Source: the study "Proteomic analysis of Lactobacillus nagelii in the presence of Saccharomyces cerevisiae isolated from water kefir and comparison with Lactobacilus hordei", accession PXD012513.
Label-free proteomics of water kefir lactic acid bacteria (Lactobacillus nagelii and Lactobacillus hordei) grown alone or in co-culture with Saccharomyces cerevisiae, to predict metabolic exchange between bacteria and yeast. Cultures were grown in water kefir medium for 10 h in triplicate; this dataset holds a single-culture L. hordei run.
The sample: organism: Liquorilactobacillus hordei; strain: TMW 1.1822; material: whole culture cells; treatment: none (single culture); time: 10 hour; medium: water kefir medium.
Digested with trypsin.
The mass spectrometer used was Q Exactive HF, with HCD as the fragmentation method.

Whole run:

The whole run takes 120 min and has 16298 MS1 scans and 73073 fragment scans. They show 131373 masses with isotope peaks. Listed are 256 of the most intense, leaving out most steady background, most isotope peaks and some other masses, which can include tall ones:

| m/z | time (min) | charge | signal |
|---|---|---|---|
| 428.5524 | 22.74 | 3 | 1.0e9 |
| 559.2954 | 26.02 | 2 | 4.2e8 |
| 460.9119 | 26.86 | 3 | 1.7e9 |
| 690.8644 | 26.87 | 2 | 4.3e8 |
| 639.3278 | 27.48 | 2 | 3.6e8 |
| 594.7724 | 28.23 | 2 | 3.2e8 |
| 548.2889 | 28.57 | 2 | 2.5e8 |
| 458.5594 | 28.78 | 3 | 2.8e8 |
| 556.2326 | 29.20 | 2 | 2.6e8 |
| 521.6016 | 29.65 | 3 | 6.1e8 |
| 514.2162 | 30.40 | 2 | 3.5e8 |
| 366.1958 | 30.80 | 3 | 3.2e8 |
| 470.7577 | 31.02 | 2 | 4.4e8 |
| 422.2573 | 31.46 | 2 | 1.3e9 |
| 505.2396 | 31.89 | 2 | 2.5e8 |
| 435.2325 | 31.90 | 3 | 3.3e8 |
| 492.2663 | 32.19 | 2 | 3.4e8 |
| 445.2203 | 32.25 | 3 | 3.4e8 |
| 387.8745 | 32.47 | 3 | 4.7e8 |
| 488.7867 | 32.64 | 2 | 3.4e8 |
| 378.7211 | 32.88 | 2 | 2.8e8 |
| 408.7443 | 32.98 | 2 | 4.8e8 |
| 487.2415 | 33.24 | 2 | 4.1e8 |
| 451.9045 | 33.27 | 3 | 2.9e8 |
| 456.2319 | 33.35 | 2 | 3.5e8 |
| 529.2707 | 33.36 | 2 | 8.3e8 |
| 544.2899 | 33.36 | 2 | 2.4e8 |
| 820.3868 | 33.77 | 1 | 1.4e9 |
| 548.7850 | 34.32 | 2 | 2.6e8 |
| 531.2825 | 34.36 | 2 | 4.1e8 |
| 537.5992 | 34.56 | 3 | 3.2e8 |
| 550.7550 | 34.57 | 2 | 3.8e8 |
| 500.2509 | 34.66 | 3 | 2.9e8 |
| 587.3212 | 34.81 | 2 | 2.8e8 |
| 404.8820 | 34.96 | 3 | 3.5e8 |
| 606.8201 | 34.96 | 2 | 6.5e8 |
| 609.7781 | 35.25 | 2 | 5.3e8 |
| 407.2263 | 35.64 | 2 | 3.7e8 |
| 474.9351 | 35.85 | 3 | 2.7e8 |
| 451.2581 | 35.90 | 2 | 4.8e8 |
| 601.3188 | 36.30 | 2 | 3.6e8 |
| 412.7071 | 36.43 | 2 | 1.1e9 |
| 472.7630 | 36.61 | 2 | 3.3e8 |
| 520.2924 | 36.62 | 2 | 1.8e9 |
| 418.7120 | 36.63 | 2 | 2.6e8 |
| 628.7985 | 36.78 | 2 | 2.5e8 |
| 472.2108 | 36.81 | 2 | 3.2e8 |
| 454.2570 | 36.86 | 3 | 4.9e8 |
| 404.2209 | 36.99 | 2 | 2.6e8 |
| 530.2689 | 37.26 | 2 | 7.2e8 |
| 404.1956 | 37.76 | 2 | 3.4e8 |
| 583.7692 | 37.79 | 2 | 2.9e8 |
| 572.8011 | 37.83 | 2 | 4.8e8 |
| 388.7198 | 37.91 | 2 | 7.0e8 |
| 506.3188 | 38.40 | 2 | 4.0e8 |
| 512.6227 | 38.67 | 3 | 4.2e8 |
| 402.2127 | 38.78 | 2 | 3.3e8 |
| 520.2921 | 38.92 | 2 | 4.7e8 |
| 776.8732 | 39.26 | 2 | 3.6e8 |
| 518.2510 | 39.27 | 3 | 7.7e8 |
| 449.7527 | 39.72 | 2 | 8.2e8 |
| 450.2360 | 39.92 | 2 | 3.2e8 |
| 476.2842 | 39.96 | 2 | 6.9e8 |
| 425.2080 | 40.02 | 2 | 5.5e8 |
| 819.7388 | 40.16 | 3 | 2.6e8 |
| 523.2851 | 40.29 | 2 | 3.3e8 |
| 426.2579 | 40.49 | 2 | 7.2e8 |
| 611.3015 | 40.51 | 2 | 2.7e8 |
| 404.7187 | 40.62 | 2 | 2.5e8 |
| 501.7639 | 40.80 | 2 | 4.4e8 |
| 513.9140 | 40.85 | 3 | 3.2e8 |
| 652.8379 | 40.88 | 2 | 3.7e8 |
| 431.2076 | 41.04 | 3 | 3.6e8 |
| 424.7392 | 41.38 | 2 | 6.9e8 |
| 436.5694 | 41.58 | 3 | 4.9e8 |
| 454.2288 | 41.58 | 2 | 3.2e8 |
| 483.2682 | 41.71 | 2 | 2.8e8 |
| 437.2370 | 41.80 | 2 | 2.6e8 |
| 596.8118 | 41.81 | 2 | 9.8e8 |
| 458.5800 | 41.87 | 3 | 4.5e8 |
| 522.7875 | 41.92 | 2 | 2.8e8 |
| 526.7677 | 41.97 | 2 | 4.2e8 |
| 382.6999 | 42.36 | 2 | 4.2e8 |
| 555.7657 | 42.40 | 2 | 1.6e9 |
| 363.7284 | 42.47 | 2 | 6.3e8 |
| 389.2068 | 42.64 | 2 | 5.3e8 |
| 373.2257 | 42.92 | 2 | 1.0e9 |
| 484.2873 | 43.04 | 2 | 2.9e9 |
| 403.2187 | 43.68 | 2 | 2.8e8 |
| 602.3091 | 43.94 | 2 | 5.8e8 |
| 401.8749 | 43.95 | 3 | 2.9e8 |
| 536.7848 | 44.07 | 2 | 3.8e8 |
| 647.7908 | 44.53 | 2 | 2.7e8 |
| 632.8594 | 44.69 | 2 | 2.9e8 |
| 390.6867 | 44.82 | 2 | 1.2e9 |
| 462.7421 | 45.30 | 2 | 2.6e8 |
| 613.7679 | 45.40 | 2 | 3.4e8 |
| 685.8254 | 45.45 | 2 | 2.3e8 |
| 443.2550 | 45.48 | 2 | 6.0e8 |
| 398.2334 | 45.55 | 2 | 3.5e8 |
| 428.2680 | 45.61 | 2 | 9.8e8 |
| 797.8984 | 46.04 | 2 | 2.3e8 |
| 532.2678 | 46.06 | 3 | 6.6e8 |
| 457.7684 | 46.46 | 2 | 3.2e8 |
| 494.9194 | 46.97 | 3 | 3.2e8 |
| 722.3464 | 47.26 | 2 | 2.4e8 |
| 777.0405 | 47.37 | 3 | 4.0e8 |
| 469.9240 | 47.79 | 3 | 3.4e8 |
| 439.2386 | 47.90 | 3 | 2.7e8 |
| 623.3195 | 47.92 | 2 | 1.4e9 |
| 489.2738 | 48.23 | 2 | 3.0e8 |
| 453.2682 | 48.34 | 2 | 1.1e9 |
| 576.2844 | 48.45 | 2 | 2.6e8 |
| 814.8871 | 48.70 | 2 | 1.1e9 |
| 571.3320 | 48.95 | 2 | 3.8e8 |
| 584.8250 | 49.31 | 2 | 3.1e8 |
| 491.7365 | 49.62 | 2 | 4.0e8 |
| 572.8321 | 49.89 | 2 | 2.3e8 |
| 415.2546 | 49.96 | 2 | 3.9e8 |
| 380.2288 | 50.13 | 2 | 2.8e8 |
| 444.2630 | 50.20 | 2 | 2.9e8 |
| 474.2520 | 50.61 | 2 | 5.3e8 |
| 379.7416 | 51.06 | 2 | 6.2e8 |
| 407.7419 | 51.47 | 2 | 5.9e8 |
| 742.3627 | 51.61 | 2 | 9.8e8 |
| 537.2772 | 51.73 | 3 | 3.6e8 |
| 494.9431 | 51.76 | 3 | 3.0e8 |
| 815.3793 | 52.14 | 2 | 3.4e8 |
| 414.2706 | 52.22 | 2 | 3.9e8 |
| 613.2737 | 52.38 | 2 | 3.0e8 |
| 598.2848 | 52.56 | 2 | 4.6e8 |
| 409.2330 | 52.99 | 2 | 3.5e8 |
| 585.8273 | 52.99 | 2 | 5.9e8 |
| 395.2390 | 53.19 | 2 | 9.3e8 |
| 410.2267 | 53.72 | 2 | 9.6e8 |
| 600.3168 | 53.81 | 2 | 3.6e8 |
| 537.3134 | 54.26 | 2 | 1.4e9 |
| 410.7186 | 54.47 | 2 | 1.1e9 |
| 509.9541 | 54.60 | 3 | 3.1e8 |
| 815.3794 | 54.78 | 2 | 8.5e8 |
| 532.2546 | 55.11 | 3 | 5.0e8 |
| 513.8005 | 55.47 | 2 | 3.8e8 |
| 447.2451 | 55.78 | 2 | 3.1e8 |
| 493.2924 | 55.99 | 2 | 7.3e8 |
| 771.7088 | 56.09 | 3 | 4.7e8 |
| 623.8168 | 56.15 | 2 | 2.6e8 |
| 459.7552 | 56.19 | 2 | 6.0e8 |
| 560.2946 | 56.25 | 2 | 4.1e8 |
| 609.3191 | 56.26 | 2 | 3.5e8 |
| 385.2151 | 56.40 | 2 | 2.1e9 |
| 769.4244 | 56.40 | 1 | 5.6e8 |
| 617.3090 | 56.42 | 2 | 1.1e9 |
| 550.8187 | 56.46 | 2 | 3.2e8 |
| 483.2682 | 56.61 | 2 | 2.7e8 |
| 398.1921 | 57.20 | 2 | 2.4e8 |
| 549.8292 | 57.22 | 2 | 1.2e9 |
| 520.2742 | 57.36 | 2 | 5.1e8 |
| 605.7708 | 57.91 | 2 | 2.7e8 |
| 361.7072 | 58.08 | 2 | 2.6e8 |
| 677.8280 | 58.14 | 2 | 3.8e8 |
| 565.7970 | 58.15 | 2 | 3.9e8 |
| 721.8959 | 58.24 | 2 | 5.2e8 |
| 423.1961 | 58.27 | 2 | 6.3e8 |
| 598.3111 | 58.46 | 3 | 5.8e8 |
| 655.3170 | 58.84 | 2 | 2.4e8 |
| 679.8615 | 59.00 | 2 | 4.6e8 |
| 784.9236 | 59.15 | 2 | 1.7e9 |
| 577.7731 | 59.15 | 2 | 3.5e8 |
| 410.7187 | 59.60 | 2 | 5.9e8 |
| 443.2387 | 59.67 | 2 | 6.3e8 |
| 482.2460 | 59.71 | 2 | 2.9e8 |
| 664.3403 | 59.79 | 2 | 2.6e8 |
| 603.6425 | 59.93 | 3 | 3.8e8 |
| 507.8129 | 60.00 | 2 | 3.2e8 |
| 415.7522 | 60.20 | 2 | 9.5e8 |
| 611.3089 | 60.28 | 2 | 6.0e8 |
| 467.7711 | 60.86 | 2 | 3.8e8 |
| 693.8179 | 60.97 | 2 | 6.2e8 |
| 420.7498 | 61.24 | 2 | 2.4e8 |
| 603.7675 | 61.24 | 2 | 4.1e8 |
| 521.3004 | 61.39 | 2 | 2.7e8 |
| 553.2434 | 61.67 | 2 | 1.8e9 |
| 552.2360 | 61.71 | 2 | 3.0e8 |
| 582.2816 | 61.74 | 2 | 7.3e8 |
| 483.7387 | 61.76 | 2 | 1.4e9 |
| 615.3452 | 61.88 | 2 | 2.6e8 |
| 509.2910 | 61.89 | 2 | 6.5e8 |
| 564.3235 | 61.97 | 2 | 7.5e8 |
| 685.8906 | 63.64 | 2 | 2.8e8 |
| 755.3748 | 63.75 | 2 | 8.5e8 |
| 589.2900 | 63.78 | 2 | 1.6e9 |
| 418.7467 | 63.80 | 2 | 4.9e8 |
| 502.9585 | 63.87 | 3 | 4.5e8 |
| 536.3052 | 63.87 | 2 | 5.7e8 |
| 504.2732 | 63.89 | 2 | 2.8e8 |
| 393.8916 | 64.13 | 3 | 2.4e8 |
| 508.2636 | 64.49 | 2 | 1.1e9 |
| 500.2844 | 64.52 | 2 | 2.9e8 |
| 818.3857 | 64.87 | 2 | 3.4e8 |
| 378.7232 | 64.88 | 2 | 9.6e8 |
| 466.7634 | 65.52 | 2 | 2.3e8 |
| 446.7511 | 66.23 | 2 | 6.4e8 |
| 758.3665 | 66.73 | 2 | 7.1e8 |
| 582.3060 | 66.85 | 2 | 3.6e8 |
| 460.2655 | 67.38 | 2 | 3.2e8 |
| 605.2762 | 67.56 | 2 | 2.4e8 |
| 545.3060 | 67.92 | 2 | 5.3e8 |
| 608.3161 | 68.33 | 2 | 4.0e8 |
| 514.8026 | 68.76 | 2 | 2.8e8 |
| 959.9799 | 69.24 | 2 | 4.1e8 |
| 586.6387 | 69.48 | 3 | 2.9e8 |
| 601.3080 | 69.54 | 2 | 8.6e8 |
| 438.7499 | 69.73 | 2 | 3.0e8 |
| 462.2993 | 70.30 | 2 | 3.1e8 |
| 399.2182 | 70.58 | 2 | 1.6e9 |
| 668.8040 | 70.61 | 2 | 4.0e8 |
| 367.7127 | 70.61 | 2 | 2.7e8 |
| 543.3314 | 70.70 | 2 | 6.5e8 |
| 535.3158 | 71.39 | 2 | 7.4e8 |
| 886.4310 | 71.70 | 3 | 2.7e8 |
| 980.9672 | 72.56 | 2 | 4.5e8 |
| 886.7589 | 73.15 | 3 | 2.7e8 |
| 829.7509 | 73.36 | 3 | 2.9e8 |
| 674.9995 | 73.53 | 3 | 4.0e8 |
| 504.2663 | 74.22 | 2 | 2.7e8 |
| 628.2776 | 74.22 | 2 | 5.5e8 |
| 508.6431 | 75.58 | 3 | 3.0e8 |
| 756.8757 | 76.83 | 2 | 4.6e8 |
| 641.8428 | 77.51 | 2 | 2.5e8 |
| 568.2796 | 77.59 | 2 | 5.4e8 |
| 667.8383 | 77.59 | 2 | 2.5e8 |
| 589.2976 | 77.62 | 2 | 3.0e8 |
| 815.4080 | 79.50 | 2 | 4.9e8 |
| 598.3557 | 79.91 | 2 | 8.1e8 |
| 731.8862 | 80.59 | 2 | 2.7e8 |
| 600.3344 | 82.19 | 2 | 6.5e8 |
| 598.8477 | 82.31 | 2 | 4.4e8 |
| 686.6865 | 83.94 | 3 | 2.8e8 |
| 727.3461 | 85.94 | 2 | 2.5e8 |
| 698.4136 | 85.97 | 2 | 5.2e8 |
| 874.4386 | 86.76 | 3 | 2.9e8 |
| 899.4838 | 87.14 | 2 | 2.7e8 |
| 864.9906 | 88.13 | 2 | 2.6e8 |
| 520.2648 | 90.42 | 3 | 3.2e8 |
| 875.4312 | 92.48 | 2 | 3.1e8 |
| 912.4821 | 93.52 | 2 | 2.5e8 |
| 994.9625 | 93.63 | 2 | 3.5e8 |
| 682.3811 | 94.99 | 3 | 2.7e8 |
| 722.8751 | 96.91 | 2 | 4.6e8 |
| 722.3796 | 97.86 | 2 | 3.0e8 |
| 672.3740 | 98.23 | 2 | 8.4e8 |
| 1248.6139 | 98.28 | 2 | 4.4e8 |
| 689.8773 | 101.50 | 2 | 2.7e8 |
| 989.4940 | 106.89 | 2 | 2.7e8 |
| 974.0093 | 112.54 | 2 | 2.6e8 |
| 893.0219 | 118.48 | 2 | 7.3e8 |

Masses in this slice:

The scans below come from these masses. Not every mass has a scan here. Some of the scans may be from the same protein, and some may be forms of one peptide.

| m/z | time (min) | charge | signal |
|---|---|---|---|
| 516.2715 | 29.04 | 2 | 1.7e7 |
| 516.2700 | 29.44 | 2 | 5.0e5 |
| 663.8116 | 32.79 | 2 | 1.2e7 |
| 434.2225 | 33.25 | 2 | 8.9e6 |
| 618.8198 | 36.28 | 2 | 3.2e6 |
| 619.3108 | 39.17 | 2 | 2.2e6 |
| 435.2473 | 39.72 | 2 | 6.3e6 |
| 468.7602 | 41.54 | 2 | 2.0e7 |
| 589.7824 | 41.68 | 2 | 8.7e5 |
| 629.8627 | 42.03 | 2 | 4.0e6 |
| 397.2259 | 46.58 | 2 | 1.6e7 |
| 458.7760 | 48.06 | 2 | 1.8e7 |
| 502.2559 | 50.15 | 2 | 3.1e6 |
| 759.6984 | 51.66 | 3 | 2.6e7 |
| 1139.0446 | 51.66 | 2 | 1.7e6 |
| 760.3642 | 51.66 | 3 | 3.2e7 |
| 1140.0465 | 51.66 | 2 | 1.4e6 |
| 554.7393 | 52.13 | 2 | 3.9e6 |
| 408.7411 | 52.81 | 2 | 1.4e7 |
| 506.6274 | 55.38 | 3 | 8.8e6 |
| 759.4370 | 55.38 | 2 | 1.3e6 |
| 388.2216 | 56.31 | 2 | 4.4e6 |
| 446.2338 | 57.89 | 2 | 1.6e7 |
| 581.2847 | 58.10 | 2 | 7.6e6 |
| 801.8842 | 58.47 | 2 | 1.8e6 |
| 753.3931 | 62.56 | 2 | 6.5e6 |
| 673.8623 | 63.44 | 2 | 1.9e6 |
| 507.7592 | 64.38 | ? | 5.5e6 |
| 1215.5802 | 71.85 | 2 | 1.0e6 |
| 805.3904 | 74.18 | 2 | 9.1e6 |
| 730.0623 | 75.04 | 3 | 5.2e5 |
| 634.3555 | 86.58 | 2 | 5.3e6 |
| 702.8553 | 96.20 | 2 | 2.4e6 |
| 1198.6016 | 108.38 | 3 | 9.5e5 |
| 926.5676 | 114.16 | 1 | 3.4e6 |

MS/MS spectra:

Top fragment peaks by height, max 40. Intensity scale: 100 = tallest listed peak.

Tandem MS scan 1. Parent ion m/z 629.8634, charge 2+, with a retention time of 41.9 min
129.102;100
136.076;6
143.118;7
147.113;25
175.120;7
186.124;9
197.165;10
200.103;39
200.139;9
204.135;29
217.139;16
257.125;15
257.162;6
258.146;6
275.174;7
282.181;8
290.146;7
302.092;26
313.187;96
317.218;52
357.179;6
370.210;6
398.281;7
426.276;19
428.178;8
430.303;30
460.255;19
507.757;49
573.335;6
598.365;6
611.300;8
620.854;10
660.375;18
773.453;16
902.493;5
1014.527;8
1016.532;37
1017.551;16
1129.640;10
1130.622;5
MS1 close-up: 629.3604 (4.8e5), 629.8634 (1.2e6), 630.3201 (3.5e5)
Labelled peaks: y1-18 at 129.102 | y9 at 1016.532 | y1 at 147.113 | y4 at 460.255 | y6 at 660.375 | y7 at 773.453 | y10 at 1129.640 | prec-17(2+) at 620.854 | y2 at 275.174 | internal INE at 357.179 | y2-17 at 258.146 | y2-18 at 257.162 | b5 at 598.365 | y5 at 573.335 | y8 at 902.493
Matches:
1. KINELSIGQQK via the M+1 peak, 0.99
Source protein: Cell division protein FtsE (ftsE, A0A0A7RFM0, Liquorilactobacillus hordei)

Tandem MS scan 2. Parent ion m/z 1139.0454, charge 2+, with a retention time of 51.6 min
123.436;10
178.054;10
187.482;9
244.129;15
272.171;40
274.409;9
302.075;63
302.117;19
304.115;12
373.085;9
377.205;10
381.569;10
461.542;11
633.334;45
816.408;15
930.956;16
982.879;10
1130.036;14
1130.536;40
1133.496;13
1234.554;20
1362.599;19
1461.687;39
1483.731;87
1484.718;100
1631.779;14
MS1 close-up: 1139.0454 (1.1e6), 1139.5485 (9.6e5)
Labelled peaks: prec-17(2+) at 1130.536 | y13 at 1461.687 | y11 at 1234.554 | y12 at 1362.599 | y17(2+) at 930.956 | b8 at 816.408 | prec-18(2+) at 1130.036 | y15 at 1631.779 | y10 at 1133.496 | b3 at 304.115 | y3 at 377.205
Matches:
1. SESITQGLVQTHESSTNTTEK, 0.90
Source protein: Carboxypeptidase (BSQ49_07200, A0A3S6QPQ1, Liquorilactobacillus hordei)

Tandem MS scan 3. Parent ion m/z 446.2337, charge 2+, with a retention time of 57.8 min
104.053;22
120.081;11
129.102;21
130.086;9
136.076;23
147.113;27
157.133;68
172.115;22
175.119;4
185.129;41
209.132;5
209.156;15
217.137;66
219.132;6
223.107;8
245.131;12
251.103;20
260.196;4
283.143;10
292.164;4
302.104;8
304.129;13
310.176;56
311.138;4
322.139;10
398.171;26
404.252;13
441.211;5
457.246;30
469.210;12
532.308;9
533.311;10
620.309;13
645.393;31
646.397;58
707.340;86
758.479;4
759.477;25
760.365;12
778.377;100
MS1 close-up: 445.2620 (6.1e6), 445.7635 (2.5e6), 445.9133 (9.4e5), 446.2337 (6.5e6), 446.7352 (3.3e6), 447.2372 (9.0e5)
Labelled peaks: y6 at 778.377 | y5 at 707.340 | a2 at 157.133 | y2 at 310.176 | b2 at 185.129 | y3 at 457.246 | y1 at 147.113 | internal SYF at 398.171 | Y immonium at 136.076 | y1-18 at 129.102 | internal SY at 251.103 | y4 at 620.309 | internal ASY-18 at 304.129 | y6-18 at 760.365 | internal ASYF at 469.210 | F immonium at 120.081 | internal ASY at 322.139 | internal YF-28 at 283.143 | y1-17 at 130.086 | internal SY-28 at 223.107 | y2-18 at 292.164 | internal YF at 311.138
Matches:
1. IASYFYK, 0.99
Source protein: Carboxypeptidase (BSQ49_07200, A0A3S6QPQ1, Liquorilactobacillus hordei)
Likely co-fragmented peptide: MLLQSGIK, charge 2, m/z 445.26; its peaks: b2 at 245.131 | y2 at 260.196 | y4 at 404.252 | y5 at 532.308 | y6 at 645.393 | y7 at 758.479

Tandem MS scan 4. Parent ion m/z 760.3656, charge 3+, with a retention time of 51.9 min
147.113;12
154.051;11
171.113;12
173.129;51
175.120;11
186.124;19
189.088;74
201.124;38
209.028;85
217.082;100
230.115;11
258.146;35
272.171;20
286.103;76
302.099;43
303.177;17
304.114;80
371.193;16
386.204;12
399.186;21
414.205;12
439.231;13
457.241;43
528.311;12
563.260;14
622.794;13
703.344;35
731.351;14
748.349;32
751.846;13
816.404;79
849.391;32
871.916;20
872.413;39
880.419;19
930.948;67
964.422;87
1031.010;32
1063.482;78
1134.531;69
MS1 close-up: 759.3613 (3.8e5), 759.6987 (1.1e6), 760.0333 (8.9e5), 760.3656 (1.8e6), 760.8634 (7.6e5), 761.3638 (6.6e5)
Labelled peaks: b2 at 217.082 | b3 at 304.114 | b8 at 816.404 | b3-18 at 286.103 | a2 at 189.088 | y17(2+) at 930.948 | internal SI-28 at 173.129 | y16-17(2+) iso1 at 872.413 | internal SI at 201.124 | y2-18 at 258.146 | y8-18 at 849.391 | y19(2+) at 1031.010 | b4-18 at 399.186 | y16-17(2+) at 871.916 | y16(2+) at 880.419 | y13(2+) at 731.351 | y1 at 147.113 | internal GL at 171.113 | internal TQ at 230.115
Matches:
1. SESITQGLVQTHESSTNTTEK via the M+2 peak, 0.90
Source protein: Carboxypeptidase (BSQ49_07200, A0A3S6QPQ1, Liquorilactobacillus hordei)

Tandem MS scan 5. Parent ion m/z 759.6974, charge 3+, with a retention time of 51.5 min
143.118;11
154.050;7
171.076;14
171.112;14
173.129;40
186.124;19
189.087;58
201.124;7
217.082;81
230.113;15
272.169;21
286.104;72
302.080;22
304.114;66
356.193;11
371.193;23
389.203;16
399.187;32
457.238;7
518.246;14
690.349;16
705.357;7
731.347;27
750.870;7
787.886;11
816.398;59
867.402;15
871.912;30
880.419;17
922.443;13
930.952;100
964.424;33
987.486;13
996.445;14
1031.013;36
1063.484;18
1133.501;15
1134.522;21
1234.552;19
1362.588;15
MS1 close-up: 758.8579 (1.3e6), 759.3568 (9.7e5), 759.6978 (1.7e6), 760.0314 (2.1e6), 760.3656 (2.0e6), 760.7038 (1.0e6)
The same neutral mass as scan 2, at another charge and at about the same time. Recurring here: that scan's b3, b8, y10, y11, y12 and y17(2+).
Labelled peaks: y17(2+) at 930.952 | b2 at 217.082 | b3-18 at 286.104 | b3 at 304.114 | b8 at 816.398 | a2 at 189.087 | internal SI-28 at 173.129 | y19(2+) at 1031.013 | b4-18 at 399.187 | y16-17(2+) at 871.912 | y13(2+) at 731.347 | y11 at 1234.552 | y16(2+) at 880.419 | y12 at 1362.588 | internal TQ at 230.113 | y10 at 1133.501 | y8 at 867.402 | internal GL at 171.112 | y9 at 996.445 | b5 at 518.246 | y17-17(2+) at 922.443 | y18(2+) at 987.486 | y14(2+) at 787.886 | internal GL-28 at 143.118 | internal SI at 201.124
Matches:
1. SESITQGLVQTHESSTNTTEK, 0.99
Source protein: Carboxypeptidase (BSQ49_07200, A0A3S6QPQ1, Liquorilactobacillus hordei)

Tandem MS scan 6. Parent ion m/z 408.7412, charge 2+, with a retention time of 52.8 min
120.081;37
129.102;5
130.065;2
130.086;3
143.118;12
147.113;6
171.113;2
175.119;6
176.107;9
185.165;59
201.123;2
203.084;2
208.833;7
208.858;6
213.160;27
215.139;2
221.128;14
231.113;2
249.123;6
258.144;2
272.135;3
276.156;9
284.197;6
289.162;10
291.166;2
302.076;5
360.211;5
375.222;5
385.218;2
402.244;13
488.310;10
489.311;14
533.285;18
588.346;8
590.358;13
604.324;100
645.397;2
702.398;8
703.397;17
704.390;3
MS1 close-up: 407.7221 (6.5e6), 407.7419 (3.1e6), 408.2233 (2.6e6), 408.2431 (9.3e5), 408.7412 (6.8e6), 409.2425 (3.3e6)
Labelled peaks: y6 at 604.324 | a2 at 185.165 | b2 at 213.160 | y5 at 533.285 | y7 at 703.397 | y4 at 402.244 | internal VA-28 at 143.118 | y3 at 289.162 | b3 at 284.197 | y1 at 175.119 | y3-17 at 272.135 | internal AM at 203.084 | y4-17 at 385.218 | internal VA at 171.113
Matches:
1. IVAMIGGR, 0.99
Source protein: Carboxypeptidase (BSQ49_07200, A0A3S6QPQ1, Liquorilactobacillus hordei)

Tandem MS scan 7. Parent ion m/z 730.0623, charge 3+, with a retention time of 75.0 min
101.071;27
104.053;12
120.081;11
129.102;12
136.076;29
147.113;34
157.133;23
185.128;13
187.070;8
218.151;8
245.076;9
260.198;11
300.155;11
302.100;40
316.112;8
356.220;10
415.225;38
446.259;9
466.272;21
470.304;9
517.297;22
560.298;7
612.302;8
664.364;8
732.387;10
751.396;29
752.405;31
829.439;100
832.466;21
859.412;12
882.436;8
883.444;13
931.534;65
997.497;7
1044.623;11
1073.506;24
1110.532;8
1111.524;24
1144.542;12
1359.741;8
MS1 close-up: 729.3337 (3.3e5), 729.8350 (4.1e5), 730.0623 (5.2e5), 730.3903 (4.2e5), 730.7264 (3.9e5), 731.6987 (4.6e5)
Labelled peaks: y8 at 829.439 | b9 at 931.534 | y8(2+) at 415.225 | y1 at 147.113 | y10 at 1073.506 | a2 at 157.133 | b8 at 832.466 | b9(2+) at 466.272 | b2 at 185.128 | y11 at 1144.542 | y1-18 at 129.102 | internal LAD at 300.155 | b10 at 1044.623 | y7 at 732.387 | internal DE at 245.076 | y4 at 446.259 | internal ADE at 316.112 | internal PTANLD at 612.302 | y2 at 218.151 | internal AD at 187.070 | y5 at 560.298
Matches:
1. AIVNHPSIVLADEPTANLDAK, 0.90
Source protein: Cell division protein FtsE (ftsE, A0A0A7RFM0, Liquorilactobacillus hordei)
Likely co-fragmented peptide: MSQNNMSFADALK, charge 2, m/z 728.83; its peaks: y2 at 260.198 | y5 at 517.297 | y6 at 664.364 | y7 at 751.396 | y8 at 882.436

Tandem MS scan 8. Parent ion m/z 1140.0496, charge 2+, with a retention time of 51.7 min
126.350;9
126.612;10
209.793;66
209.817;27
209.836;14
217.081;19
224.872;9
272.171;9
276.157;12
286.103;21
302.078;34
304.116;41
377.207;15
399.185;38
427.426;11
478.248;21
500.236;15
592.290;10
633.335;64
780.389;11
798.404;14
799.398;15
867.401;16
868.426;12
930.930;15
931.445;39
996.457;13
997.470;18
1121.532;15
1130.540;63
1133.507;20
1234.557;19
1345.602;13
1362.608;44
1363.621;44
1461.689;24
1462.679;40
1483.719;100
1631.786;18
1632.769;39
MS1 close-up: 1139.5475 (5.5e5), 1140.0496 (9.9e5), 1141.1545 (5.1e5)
Labelled peaks: prec-17(2+) at 1130.540 | y12 iso1 at 1363.621 | y12 at 1362.608 | b3 at 304.116 | b4-18 at 399.185 | y13 at 1461.689 | b3-18 at 286.103 | y4 at 478.248 | y10 at 1133.507 | y11 at 1234.557 | b2 at 217.081 | y15 at 1631.786 | y9 iso1 at 997.470 | y8 at 867.401 | y3 at 377.207 | b5-18 at 500.236 | b8-17 at 799.398 | b8-18 at 798.404 | y9 at 996.457 | y12-17 at 1345.602 | y2 at 276.157 | y7 at 780.389 | y5 at 592.290
Matches:
1. SESITQGLVQTHESSTNTTEK via the M+2 peak, 0.95
Source protein: Carboxypeptidase (BSQ49_07200, A0A3S6QPQ1, Liquorilactobacillus hordei)

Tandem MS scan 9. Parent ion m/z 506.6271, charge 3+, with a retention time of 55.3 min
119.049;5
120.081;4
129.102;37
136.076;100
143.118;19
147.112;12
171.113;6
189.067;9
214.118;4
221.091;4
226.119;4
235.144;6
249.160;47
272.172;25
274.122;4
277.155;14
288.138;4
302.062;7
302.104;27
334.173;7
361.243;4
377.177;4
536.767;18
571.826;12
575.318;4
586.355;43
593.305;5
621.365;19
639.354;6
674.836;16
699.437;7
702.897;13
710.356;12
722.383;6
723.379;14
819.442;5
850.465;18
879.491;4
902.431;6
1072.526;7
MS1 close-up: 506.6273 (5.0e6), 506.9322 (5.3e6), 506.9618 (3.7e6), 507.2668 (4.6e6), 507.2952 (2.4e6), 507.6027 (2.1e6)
Labelled peaks: Y immonium at 136.076 | a2 at 249.160 | y5 at 586.355 | y1-18 at 129.102 | y11(2+) at 621.365 | b2 at 277.155 | y12(2+) at 702.897 | y1 at 147.112 | y10(2+) at 571.826 | y6 at 699.437 | b7 at 819.442 | y3 at 361.243 | internal VN at 214.118 | internal PQ at 226.119
Matches:
1. IYVNSNKIPQTLK, 0.99
Source protein: Carboxypeptidase (BSQ49_07200, A0A3S6QPQ1, Liquorilactobacillus hordei)

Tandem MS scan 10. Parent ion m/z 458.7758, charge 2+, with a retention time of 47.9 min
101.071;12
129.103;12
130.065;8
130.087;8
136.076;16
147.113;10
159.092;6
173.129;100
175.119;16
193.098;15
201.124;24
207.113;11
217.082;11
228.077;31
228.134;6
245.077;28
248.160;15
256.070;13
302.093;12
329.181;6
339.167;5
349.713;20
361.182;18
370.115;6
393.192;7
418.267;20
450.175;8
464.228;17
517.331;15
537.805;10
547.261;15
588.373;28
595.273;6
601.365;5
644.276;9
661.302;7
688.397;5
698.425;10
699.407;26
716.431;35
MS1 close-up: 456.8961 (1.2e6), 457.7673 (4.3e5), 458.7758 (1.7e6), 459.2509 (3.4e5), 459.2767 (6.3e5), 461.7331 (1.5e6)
Labelled peaks: a2 at 173.129 | y7 at 716.431 | y6 at 588.373 | y7-17 at 699.407 | b2 at 201.124 | y4 at 418.267 | y7-18(2+) at 349.713 | y2 at 248.160 | y5 at 517.331 | y1-18 at 129.103 | Q immonium at 101.071 | y1 at 147.113 | y7-18 at 698.425 | y1-17 at 130.087 | b3 at 329.181 | internal AVG at 228.134
Matches:
1. SLQAVGITK, 0.99
Source protein: Carboxypeptidase (BSQ49_07200, A0A3S6QPQ1, Liquorilactobacillus hordei)

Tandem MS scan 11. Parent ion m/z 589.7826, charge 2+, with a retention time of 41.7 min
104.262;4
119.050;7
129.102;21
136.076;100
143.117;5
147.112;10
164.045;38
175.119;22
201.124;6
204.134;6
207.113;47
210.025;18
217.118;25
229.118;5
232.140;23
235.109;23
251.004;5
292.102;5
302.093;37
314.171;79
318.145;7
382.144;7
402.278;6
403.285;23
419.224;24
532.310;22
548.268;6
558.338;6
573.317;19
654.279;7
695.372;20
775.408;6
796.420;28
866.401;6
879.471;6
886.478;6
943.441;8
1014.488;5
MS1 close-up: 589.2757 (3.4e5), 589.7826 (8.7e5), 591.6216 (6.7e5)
Labelled peaks: Y immonium at 136.076 | a2 at 207.113 | y7 at 796.420 | y4 at 419.224 | b2 at 235.109 | y5 at 532.310 | y1-18 at 129.102 | y6 at 695.372 | y1 at 147.112 | y8 at 943.441 | b3-64 at 318.145 | b3 at 382.144 | y2 at 204.134 | internal LS at 201.124 | y9 at 1014.488
Matches:
1. YAM[+15.9949]TYLSQGK via the M+1 peak, 0.99
Source protein: Carboxypeptidase (BSQ49_07200, A0A3S6QPQ1, Liquorilactobacillus hordei)

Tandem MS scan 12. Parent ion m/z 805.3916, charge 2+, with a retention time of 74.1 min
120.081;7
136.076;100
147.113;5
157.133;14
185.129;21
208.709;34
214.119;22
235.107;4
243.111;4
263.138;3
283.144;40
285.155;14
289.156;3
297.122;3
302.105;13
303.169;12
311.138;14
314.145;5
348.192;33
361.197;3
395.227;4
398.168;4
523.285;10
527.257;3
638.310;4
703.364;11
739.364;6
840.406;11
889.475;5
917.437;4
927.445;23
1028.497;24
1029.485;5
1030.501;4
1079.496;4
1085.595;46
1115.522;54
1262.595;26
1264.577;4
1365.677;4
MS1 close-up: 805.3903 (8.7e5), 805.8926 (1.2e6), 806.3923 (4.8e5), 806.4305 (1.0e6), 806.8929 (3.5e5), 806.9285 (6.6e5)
Labelled peaks: Y immonium at 136.076 | y10 at 1115.522 | internal YF-28 at 283.144 | b3 at 348.192 | y11 at 1262.595 | y9 at 1028.497 | y8 at 927.445 | b2 at 185.129 | internal YF at 311.138 | a2 at 157.133 | y7 at 840.406 | y4 at 523.285 | F immonium at 120.081 | y6 at 739.364 | y1 at 147.113 | y5 at 638.310 | internal AY at 235.107 | y3 at 395.227
Matches:
1. LAYFSTSTTDQTFK, 0.99
Source protein: Carboxypeptidase (BSQ49_07200, A0A3S6QPQ1, Liquorilactobacillus hordei)

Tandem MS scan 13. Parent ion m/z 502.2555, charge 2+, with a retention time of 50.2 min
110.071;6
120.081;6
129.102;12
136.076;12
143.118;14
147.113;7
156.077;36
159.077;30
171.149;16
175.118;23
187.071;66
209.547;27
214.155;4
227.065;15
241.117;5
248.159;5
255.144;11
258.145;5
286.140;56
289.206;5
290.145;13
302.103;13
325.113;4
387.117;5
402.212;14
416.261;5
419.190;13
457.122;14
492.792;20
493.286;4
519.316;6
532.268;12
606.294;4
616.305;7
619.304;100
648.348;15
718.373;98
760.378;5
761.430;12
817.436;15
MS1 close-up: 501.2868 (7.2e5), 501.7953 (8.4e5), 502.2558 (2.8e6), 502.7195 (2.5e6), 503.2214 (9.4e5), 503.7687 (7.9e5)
Labelled peaks: y5 at 619.304 | y6 at 718.373 | b2 at 187.071 | b3 at 286.140 | a2 at 159.077 | y1 at 175.118 | y7 at 817.436 | y2 at 290.145 | y3 at 419.190 | y4 at 532.268 | a3 at 258.145
Matches:
1. DAVVSIEDR, 0.99
Source protein: Carboxypeptidase (BSQ49_07200, A0A3S6QPQ1, Liquorilactobacillus hordei)

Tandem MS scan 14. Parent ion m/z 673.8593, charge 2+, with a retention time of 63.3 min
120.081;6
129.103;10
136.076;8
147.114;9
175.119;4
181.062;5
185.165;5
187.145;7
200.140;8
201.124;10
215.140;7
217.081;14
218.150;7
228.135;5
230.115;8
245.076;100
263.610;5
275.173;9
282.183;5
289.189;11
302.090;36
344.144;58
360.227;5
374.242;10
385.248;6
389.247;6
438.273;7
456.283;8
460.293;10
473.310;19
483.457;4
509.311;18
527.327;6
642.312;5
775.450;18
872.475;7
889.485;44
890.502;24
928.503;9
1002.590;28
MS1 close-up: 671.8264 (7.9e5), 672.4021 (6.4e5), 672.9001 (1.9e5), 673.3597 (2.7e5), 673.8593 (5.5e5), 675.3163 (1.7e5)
Labelled peaks: b2 at 245.076 | b3 at 344.144 | y8 at 889.485 | y9 at 1002.590 | y7 at 775.450 | a2 at 217.081 | y4 at 460.293 | y1-18 at 129.103 | y1 at 147.114 | internal IN-28 at 200.140 | y8-17 at 872.475 | y3 at 389.247 | internal IN at 228.135 | b6 at 642.312
Matches:
1. DEVINAMLANKK via the M+1 peak, 0.99
Source protein: Carboxypeptidase (BSQ49_07200, A0A3S6QPQ1, Liquorilactobacillus hordei)

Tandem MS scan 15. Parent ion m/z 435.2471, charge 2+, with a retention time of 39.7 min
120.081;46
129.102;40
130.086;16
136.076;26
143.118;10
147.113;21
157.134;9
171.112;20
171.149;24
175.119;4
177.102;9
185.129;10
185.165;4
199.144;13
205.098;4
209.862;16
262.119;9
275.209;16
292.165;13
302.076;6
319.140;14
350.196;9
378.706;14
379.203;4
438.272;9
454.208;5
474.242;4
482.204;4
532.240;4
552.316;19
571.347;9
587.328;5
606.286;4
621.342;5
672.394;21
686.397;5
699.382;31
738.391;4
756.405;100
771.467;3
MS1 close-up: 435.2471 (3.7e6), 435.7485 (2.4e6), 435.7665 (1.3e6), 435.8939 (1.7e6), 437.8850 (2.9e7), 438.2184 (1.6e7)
Labelled peaks: y6 at 756.405 | F immonium at 120.081 | y1-18 at 129.102 | y5 at 699.382 | Y immonium at 136.076 | y1 at 147.113 | b2 at 171.112 | y4 at 552.316 | y2 at 275.209 | y1-17 at 130.086 | y6(2+) at 378.706 | internal GFN at 319.140 | internal YK at 292.165 | a2 at 143.118 | y3 at 438.272 | internal FN at 262.119 | internal GF-28 at 177.102 | y5(2+) at 350.196 | internal GFNY at 482.204 | internal GF at 205.098
Matches:
1. LGFNYKK, 0.99
Source protein: Carboxypeptidase (BSQ49_07200, A0A3S6QPQ1, Liquorilactobacillus hordei)

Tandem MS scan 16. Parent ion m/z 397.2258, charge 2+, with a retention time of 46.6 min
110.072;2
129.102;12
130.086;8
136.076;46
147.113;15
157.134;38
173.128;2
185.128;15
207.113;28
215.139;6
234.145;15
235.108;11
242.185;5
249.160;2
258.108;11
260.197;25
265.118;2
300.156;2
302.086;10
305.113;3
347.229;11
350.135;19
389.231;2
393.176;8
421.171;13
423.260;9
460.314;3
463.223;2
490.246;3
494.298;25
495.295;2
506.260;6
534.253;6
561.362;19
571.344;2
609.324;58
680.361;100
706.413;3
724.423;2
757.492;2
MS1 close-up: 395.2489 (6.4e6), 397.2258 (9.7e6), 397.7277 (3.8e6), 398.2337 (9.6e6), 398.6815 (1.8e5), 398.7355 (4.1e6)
Labelled peaks: y6 at 680.361 | y5 at 609.324 | Y immonium at 136.076 | a2 at 157.134 | internal AY-28 at 207.113 | y2 at 260.197 | y4 at 494.298 | internal DAY at 350.135 | b2 at 185.128 | y1 at 147.113 | internal ADAY at 421.171 | y1-18 at 129.102 | internal ADA at 258.108 | internal AY at 235.108 | y3 at 423.260 | y1-17 at 130.086 | b5 at 534.253 | a5 at 506.260 | y2-18 at 242.185 | b3 at 300.156
Matches:
1. IADAYLK, 0.99
Source protein: Carboxypeptidase (BSQ49_07200, A0A3S6QPQ1, Liquorilactobacillus hordei)

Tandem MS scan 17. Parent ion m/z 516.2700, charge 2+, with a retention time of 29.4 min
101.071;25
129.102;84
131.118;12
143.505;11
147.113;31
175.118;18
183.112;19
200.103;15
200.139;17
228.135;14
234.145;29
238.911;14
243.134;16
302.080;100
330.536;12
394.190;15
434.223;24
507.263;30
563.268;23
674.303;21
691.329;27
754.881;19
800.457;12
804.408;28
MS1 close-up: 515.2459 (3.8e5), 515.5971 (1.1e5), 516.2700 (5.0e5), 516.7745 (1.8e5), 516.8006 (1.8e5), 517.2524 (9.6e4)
Labelled peaks: y1-18 at 129.102 | y1 at 147.113 | prec-18(2+) at 507.263 | y2 at 234.145 | y7 at 804.408 | y6 at 691.329 | a1 at 101.071 | y4 at 434.223 | y5 at 563.268 | y6-17 at 674.303 | a2 at 200.139 | b2 at 228.135
Matches:
1. QVIQEAESK, 0.99
Source protein: Carboxypeptidase (BSQ49_07200, A0A3S6QPQ1, Liquorilactobacillus hordei)

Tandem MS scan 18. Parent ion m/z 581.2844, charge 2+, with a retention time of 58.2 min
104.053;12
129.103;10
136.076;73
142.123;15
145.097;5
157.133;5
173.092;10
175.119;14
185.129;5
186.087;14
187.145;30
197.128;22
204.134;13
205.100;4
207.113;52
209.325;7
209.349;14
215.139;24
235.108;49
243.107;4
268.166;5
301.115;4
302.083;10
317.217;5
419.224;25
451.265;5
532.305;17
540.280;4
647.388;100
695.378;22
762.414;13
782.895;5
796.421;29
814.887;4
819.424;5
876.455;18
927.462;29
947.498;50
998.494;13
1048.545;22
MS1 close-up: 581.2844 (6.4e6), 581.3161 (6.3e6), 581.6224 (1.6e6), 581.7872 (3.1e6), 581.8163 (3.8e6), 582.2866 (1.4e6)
Labelled peaks: Y immonium at 136.076 | a2 at 207.113 | b2 at 235.108 | y8 at 927.462 | y7 at 796.421 | y4 at 419.224 | y6 at 695.378 | y5 at 532.305 | internal QG at 186.087 | y9 at 998.494 | y2 at 204.134 | M immonium at 104.053 | y1-18 at 129.103
Matches:
1. YAMTYLSQGK, 0.99
Source protein: Carboxypeptidase (BSQ49_07200, A0A3S6QPQ1, Liquorilactobacillus hordei)
Likely co-fragmented peptide: ITANDPVYIR, charge 2, m/z 581.32; its peaks: y1 at 175.119 | b2 at 215.139 | y3 at 451.265 | y5 at 647.388 | y6 at 762.414 | y7 at 876.455 | y8 at 947.498 | y9 at 1048.545

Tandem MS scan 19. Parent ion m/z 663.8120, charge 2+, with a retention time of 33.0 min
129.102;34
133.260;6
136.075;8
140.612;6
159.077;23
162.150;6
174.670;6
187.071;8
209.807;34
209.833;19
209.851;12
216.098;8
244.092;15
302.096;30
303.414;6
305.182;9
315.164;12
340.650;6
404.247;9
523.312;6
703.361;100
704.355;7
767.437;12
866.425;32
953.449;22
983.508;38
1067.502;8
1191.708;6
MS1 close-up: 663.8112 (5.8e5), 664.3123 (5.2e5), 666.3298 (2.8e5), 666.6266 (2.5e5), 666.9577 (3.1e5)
Labelled peaks: y7 at 703.361 | y1-18 at 129.102 | y8 at 866.425 | b2 at 159.077 | y9 at 953.449 | y3 at 305.182 | y4 at 404.247 | y10 at 1067.502 | Y immonium at 136.075 | internal TN at 216.098
Matches:
1. TGTNSYPSDVASK, 0.99
Source protein: Carboxypeptidase (BSQ49_07200, A0A3S6QPQ1, Liquorilactobacillus hordei)

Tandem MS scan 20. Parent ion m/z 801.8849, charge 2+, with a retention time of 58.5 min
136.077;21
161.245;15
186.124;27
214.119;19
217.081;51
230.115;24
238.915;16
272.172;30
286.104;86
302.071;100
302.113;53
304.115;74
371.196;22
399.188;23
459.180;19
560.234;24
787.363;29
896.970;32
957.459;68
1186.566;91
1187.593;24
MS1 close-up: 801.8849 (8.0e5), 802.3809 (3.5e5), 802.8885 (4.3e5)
Compared with scan 5, the neutral mass is about 674.32 Da lighter. Recurring here: scan 5's b2 and b3. Shifted by that mass: that scan's y10 to 459.180 (y4 here), y11 to 560.234 (y5 here).
Labelled peaks: y11 at 1186.566 | b3-18 at 286.104 | b3 at 304.115 | y9 at 957.459 | b2 at 217.081 | y7 at 787.363 | internal TQ at 230.115 | y5 at 560.234 | b4-18 at 399.188 | y4 at 459.180
Matches:
1. SESITQGLVQTHESS, 0.99
Source protein: Carboxypeptidase (BSQ49_07200, A0A3S6QPQ1, Liquorilactobacillus hordei)

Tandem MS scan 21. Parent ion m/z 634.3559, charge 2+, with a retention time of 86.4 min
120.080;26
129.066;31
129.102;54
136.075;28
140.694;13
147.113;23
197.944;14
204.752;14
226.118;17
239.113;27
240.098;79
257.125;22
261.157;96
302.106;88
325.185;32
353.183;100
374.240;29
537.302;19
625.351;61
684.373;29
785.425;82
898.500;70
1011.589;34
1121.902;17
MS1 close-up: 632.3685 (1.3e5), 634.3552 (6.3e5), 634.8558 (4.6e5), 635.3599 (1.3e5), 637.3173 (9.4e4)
Labelled peaks: b3-17 at 353.183 | y2 at 261.157 | y6 at 785.425 | b2-17 at 240.098 | y7 at 898.500 | prec-18(2+) at 625.351 | y1-18 at 129.102 | y8 at 1011.589 | y3 at 374.240 | y5 at 684.373 | Y immonium at 136.075 | b2-18 at 239.113 | F immonium at 120.080 | y1 at 147.113 | b2 at 257.125 | y4 at 537.302
Matches:
1. QQILTFYINK, 0.99
Source protein: Carboxypeptidase (BSQ49_07200, A0A3S6QPQ1, Liquorilactobacillus hordei)

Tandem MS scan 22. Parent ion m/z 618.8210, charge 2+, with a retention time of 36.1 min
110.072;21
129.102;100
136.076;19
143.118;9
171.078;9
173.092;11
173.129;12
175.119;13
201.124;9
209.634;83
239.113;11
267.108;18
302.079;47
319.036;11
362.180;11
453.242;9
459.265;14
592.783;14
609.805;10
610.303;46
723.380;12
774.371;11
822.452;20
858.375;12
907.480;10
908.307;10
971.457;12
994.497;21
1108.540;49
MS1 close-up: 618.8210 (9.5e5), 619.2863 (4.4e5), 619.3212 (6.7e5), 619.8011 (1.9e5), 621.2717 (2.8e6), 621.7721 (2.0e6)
Labelled peaks: y10 at 1108.540 | prec-17(2+) at 610.303 | y9 at 994.497 | y7 at 822.452 | Y immonium at 136.076 | y4 at 459.265 | y1 at 175.119 | y6 at 723.380
Matches:
1. KNGDVTYGLNR, 0.99
Source protein: Carboxypeptidase (BSQ49_07200, A0A3S6QPQ1, Liquorilactobacillus hordei)

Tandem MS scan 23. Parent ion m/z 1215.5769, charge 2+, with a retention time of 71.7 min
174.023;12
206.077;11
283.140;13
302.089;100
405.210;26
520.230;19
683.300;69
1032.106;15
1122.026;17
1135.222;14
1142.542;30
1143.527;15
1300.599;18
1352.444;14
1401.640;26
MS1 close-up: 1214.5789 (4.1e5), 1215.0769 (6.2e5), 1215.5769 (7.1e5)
Labelled peaks: y6 at 683.300 | y11 at 1142.542 | y4 at 405.210 | y14 at 1401.640 | y5 at 520.230 | y13 at 1300.599 | y22(2+) at 1122.026 | b3 at 283.140
Matches:
1. NAPSLSESQLTSAGSTTIYDSNGK via the M+2 peak, 0.85
2. N[+0.9840]APSLSESQLTSAGSTTIYDSNGK via the M+1 peak, 0.05
The 1 Da shift has two readings: isotope or deamidation.
Source protein: Carboxypeptidase (BSQ49_07200, A0A3S6QPQ1, Liquorilactobacillus hordei)

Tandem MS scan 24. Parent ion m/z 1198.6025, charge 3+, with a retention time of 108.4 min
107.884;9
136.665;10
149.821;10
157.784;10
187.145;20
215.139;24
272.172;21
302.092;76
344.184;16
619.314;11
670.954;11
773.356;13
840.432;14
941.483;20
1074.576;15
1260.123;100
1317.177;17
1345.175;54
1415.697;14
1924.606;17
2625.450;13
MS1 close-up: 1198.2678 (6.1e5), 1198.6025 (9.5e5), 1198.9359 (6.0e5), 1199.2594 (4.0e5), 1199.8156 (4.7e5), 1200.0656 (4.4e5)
Labelled peaks: y24(2+) at 1260.123 | y26(2+) at 1345.175 | b2 at 215.139 | y2 at 272.172 | a2 at 187.145 | y8 at 941.483 | b3 at 344.184 | y13 at 1415.697 | b7-17 at 773.356 | b5 at 619.314
Matches:
1. TLEFQNGIGLPSSTLQNAAAYAAFANGGTYYKPR via the M+2 peak, 0.55
2. TLEFQN[+0.9840]GIGLPSSTLQNAAAYAAFANGGTYYKPR via the M+1 peak, 0.05
3. none of these, 0.40
The 1 Da shift has two readings: isotope or deamidation.
Source protein: Carboxypeptidase (BSQ49_07200, A0A3S6QPQ1, Liquorilactobacillus hordei), if the peptide is right

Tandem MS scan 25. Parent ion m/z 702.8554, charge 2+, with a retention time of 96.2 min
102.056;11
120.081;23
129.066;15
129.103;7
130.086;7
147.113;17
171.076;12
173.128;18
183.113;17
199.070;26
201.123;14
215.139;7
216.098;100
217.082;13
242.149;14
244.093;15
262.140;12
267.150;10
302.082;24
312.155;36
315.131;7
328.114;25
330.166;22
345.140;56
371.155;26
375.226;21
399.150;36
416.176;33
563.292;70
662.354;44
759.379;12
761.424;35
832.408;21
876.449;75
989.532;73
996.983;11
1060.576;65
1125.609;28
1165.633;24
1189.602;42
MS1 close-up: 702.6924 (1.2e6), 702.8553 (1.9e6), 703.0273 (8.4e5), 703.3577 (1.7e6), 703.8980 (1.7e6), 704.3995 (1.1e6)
Labelled peaks: b2 at 216.098 | y8 at 876.449 | y9 at 989.532 | y5 at 563.292 | y10 at 1060.576 | b3 at 345.140 | y6 at 662.354 | y11 at 1189.602 | b4-17 at 399.150 | y7 at 761.424 | b4 at 416.176 | b2-17 at 199.070 | b3-17 at 328.114 | y3 at 375.226 | y1 at 147.113 | internal NE at 244.093 | y2 at 262.140 | E immonium at 102.056 | internal NEA at 315.131 | y1-17 at 130.086 | y1-18 at 129.103
Matches:
1. TNEALDVVGMLDK, 0.99
Source protein: Cell division protein FtsE (ftsE, A0A0A7RFM0, Liquorilactobacillus hordei)

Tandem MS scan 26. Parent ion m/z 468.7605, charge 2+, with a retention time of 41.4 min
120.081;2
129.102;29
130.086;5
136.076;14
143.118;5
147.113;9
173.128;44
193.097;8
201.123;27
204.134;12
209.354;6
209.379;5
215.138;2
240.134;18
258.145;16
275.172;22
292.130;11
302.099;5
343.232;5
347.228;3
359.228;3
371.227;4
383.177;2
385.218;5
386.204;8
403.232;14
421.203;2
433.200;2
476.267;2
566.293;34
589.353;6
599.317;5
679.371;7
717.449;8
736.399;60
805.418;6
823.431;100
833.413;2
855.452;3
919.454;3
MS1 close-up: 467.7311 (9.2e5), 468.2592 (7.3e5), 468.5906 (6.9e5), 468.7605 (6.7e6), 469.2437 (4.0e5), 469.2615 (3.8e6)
Labelled peaks: y8 at 823.431 | y7 at 736.399 | a2 at 173.128 | y5 at 566.293 | y1-18 at 129.102 | b2 at 201.123 | y3 at 275.172 | b3-18 at 240.134 | b3 at 258.145 | Y immonium at 136.076 | y4 at 403.232 | y2 at 204.134 | internal YQ at 292.130 | y1 at 147.113 | y4-17 at 386.204 | y6 at 679.371 | y8-18 at 805.418 | y1-17 at 130.086 | a4 at 343.232 | y4-18 at 385.218 | b4 at 371.227
Matches:
1. ISGLYQAGK, 0.99
Source protein: Carboxypeptidase (BSQ49_07200, A0A3S6QPQ1, Liquorilactobacillus hordei)

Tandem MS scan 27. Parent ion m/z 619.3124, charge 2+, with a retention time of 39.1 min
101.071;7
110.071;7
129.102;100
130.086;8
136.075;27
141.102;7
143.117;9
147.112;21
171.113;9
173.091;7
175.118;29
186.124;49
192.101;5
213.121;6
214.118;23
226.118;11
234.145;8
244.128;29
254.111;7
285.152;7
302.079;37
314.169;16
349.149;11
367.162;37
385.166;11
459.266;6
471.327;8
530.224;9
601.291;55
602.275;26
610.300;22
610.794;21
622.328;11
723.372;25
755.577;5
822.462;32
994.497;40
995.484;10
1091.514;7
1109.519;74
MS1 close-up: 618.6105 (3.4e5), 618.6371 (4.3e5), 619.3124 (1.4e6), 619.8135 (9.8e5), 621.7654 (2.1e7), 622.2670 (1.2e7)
Compared with scan 22, the neutral mass is about 0.98 Da heavier. The peaks in common include that scan's y1, y4, y6 and y9. Moved by the same mass: scan 22's y10 to 1109.519.
Labelled peaks: y10 at 1109.519 | y9 at 994.497 | b2 at 244.128 | y1 at 175.118 | Y immonium at 136.075 | y6 at 723.372 | prec-18(2+) at 610.300 | prec-17(2+) at 610.794 | b2-18 at 226.118 | y5 at 622.328 | y10-18 at 1091.514 | internal GLN at 285.152 | y4 at 459.266
Matches:
1. KN[+0.9840]GDVTYGLNR, 0.99
Source protein: Carboxypeptidase (BSQ49_07200, A0A3S6QPQ1, Liquorilactobacillus hordei)

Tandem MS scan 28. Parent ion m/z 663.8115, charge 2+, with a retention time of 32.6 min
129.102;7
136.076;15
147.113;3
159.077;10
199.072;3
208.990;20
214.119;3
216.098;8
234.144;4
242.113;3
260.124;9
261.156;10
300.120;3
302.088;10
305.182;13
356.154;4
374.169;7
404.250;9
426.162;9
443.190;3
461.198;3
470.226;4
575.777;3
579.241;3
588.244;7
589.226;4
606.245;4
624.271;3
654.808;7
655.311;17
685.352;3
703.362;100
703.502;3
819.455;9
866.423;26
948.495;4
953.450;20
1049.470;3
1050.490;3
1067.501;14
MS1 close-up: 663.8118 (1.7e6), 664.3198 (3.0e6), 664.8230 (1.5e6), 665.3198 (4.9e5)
The same precursor as scan 19 and at about the same time. Recurring here: that scan's b2, y3, y4, y7, y8, y9 and y10.
Labelled peaks: y7 at 703.362 | y8 at 866.423 | y9 at 953.450 | Y immonium at 136.076 | y10 at 1067.501 | y3 at 305.182 | b2 at 159.077 | y4 at 404.250 | b3 at 260.124 | internal TN at 216.098 | y1-18 at 129.102 | prec-18(2+) at 654.808 | b4 at 374.169 | b6-18 at 606.245 | y2 at 234.144 | internal PSDVA at 470.226 | b4-18 at 356.154 | b3-18 at 242.113 | y1 at 147.113 | y7-18 at 685.352 | b5-18 at 443.190 | y11-18(2+) at 575.777 | b5 at 461.198 | internal PSD at 300.120
Matches:
1. TGTNSYPSDVASK, 0.99
Source protein: Carboxypeptidase (BSQ49_07200, A0A3S6QPQ1, Liquorilactobacillus hordei)

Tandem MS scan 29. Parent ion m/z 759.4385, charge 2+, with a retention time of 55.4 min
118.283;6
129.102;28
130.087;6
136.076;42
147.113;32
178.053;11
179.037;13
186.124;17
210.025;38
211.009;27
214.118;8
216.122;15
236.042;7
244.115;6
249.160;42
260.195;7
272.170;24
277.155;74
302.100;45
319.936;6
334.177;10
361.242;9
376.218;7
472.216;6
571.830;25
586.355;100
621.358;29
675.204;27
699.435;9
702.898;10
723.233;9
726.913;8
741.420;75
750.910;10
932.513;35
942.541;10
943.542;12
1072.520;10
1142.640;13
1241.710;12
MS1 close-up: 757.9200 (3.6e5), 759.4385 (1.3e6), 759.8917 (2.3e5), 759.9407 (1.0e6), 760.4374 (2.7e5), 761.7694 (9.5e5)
Same neutral mass as scan 9, in a different charge state and at about the same time. Recurring here: that scan's b2, y1, y3, y5, y6, y10(2+), y11(2+) and y12(2+).
Labelled peaks: y5 at 586.355 | b2 at 277.155 | Y immonium at 136.076 | a2 at 249.160 | b8 at 932.513 | y1 at 147.113 | y11(2+) at 621.358 | y1-18 at 129.102 | y10(2+) at 571.830 | internal VN-28 at 186.124 | y10 at 1142.640 | y11 at 1241.710 | y12(2+) at 702.898 | prec-17(2+) at 750.910 | y6 at 699.435 | y3 at 361.242 | internal VN at 214.118 | y2 at 260.195 | b3 at 376.218 | y1-17 at 130.087
Matches:
1. IYVNSNKIPQTLK, 0.99
Source protein: Carboxypeptidase (BSQ49_07200, A0A3S6QPQ1, Liquorilactobacillus hordei)

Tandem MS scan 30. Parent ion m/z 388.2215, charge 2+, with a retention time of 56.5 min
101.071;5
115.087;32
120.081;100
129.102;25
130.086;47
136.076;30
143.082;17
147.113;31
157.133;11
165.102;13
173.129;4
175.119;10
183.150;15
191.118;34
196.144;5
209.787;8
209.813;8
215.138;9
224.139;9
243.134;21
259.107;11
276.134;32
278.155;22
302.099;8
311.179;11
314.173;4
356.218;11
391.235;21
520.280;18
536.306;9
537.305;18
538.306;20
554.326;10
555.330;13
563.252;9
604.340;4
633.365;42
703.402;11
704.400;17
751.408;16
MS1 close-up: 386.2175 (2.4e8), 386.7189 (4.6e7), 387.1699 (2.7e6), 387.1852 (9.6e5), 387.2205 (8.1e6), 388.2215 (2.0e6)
Labelled peaks: y1-17 at 130.086 | y5 at 633.365 | a2 at 115.087 | y1 at 147.113 | y1-18 at 129.102 | y2 at 278.155 | y3 at 391.235 | y4 at 520.280 | b2 at 143.082 | y6 at 704.400 | internal LEI at 356.218 | internal ALE at 314.173
Matches:
1. AALEIMK, 0.98
Source protein: Cell division protein FtsE (ftsE, A0A0A7RFM0, Liquorilactobacillus hordei)

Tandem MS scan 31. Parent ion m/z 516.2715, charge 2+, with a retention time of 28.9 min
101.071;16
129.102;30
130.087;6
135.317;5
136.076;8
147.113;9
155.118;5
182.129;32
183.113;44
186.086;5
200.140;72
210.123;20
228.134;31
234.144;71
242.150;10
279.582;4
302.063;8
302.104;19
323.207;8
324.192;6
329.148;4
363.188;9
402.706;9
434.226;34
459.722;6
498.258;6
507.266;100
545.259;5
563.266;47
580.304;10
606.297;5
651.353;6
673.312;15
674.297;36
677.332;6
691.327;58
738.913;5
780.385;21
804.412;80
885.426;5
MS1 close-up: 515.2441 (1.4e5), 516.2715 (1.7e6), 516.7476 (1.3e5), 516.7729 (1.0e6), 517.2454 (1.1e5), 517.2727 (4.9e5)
The same precursor as scan 17. Shared peaks include that scan's b2, y1, y2, y4, y5, y6 and y7.
Labelled peaks: prec-18(2+) at 507.266 | y7 at 804.412 | a2 at 200.140 | y2 at 234.144 | y6 at 691.327 | y5 at 563.266 | y6-17 at 674.297 | y4 at 434.226 | b2 at 228.134 | y1-18 at 129.102 | b7-18 at 780.385 | b2-18 at 210.123 | a1 at 101.071 | y6-18 at 673.312 | internal IQ at 242.150 | b5-18 at 580.304 | y1 at 147.113 | y3 at 363.188 | y7(2+) at 402.706 | b3-18 at 323.207 | b6-18 at 651.353 | b3-17 at 324.192 | y1-17 at 130.087 | y5-18 at 545.259 | b8 at 885.426 | internal QEA at 329.148
Matches:
1. QVIQEAESK, 0.99
Source protein: Carboxypeptidase (BSQ49_07200, A0A3S6QPQ1, Liquorilactobacillus hordei)

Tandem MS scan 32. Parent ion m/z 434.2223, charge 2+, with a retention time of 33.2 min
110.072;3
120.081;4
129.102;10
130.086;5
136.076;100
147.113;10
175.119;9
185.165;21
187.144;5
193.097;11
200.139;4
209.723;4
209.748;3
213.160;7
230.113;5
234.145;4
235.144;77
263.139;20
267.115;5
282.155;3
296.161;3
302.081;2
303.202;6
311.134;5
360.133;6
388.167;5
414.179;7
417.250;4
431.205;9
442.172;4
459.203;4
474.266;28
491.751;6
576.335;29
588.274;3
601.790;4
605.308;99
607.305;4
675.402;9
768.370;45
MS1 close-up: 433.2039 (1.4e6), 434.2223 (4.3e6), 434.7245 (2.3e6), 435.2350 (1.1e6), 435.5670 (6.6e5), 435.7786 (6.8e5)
Labelled peaks: Y immonium at 136.076 | y6 at 605.308 | a2 at 235.144 | y7 at 768.370 | y5 at 474.266 | b2 at 263.139 | y1 at 147.113 | y1-18 at 129.102 | y3 at 303.202 | internal MGNG at 360.133 | y1-17 at 130.086
Matches:
1. VYMGNGVK, 0.99
Source protein: Carboxypeptidase (BSQ49_07200, A0A3S6QPQ1, Liquorilactobacillus hordei)

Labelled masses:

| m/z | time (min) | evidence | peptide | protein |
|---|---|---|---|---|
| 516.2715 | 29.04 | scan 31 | QVIQEAESK | Carboxypeptidase (A0A3S6QPQ1) |
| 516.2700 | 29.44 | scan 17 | QVIQEAESK | Carboxypeptidase (A0A3S6QPQ1) |
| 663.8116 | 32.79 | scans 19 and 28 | TGTNSYPSDVASK | Carboxypeptidase (A0A3S6QPQ1) |
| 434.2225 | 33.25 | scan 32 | VYMGNGVK | Carboxypeptidase (A0A3S6QPQ1) |
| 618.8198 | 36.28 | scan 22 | KNGDVTYGLNR | Carboxypeptidase (A0A3S6QPQ1) |
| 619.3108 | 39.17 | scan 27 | KN[+0.9840]GDVTYGLNR | Carboxypeptidase (A0A3S6QPQ1) |
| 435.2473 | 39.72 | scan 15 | LGFNYKK | Carboxypeptidase (A0A3S6QPQ1) |
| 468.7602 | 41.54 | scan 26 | ISGLYQAGK | Carboxypeptidase (A0A3S6QPQ1) |
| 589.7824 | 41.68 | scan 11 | YAM[+15.9949]TYLSQGK via the M+1 peak | Carboxypeptidase (A0A3S6QPQ1) |
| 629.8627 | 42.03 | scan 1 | KINELSIGQQK via the M+1 peak | ftsE |
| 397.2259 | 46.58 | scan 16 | IADAYLK | Carboxypeptidase (A0A3S6QPQ1) |
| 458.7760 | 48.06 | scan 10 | SLQAVGITK | Carboxypeptidase (A0A3S6QPQ1) |
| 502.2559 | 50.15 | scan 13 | DAVVSIEDR | Carboxypeptidase (A0A3S6QPQ1) |
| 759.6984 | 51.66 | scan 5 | SESITQGLVQTHESSTNTTEK | Carboxypeptidase (A0A3S6QPQ1) |
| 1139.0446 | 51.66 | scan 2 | SESITQGLVQTHESSTNTTEK | Carboxypeptidase (A0A3S6QPQ1) |
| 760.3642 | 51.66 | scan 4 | SESITQGLVQTHESSTNTTEK via the M+2 peak | Carboxypeptidase (A0A3S6QPQ1) |
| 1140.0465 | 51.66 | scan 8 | SESITQGLVQTHESSTNTTEK via the M+2 peak | Carboxypeptidase (A0A3S6QPQ1) |
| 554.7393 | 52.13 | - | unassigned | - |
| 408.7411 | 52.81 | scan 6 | IVAMIGGR | Carboxypeptidase (A0A3S6QPQ1) |
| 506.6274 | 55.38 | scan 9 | IYVNSNKIPQTLK | Carboxypeptidase (A0A3S6QPQ1) |
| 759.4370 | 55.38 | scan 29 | IYVNSNKIPQTLK | Carboxypeptidase (A0A3S6QPQ1) |
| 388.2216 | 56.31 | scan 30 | AALEIMK | ftsE |
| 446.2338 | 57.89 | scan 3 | IASYFYK | Carboxypeptidase (A0A3S6QPQ1) |
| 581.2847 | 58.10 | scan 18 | YAMTYLSQGK | Carboxypeptidase (A0A3S6QPQ1) |
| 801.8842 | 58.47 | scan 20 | SESITQGLVQTHESS | Carboxypeptidase (A0A3S6QPQ1) |
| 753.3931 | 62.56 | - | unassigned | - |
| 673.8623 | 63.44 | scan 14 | DEVINAMLANKK via the M+1 peak | Carboxypeptidase (A0A3S6QPQ1) |
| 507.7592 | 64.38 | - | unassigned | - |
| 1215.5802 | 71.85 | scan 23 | NAPSLSESQLTSAGSTTIYDSNGK via the M+2 peak | Carboxypeptidase (A0A3S6QPQ1) |
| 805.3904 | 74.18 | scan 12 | LAYFSTSTTDQTFK | Carboxypeptidase (A0A3S6QPQ1) |
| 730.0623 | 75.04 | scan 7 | AIVNHPSIVLADEPTANLDAK | ftsE |
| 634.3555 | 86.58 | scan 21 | QQILTFYINK | Carboxypeptidase (A0A3S6QPQ1) |
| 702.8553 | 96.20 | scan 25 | TNEALDVVGMLDK | ftsE |
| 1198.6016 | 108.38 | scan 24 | TLEFQNGIGLPSSTLQNAAAYAAFANGGTYYKPR via the M+2 peak (uncertain) | Carboxypeptidase (A0A3S6QPQ1), if the peptide is right |
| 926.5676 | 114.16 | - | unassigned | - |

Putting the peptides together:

- Scans 1, 7, 25 and 30: 4 peptides of Cell division protein FtsE (ftsE, A0A0A7RFM0, Liquorilactobacillus hordei). These scans cover residues 119-131, 135-145 and 152-179 of its 237 residues.
- Scans 2, 3, 4, 5, 6, 8, 9, 10, 11, 12, 13, 14, 15, 16, 17, 18, 19, 20, 21, 22, 23, 26, 27, 28, 29, 31 and 32: 19 peptides of Carboxypeptidase (BSQ49_07200, A0A3S6QPQ1, Liquorilactobacillus hordei). These scans cover residues 61-84, 95-116, 156-169, 188-205, 254-265, 276-296, 299-314, 368-386, 461-469, 477-483, 568-589 and 632-648 of its 760 residues. Scan 24 may belong here too.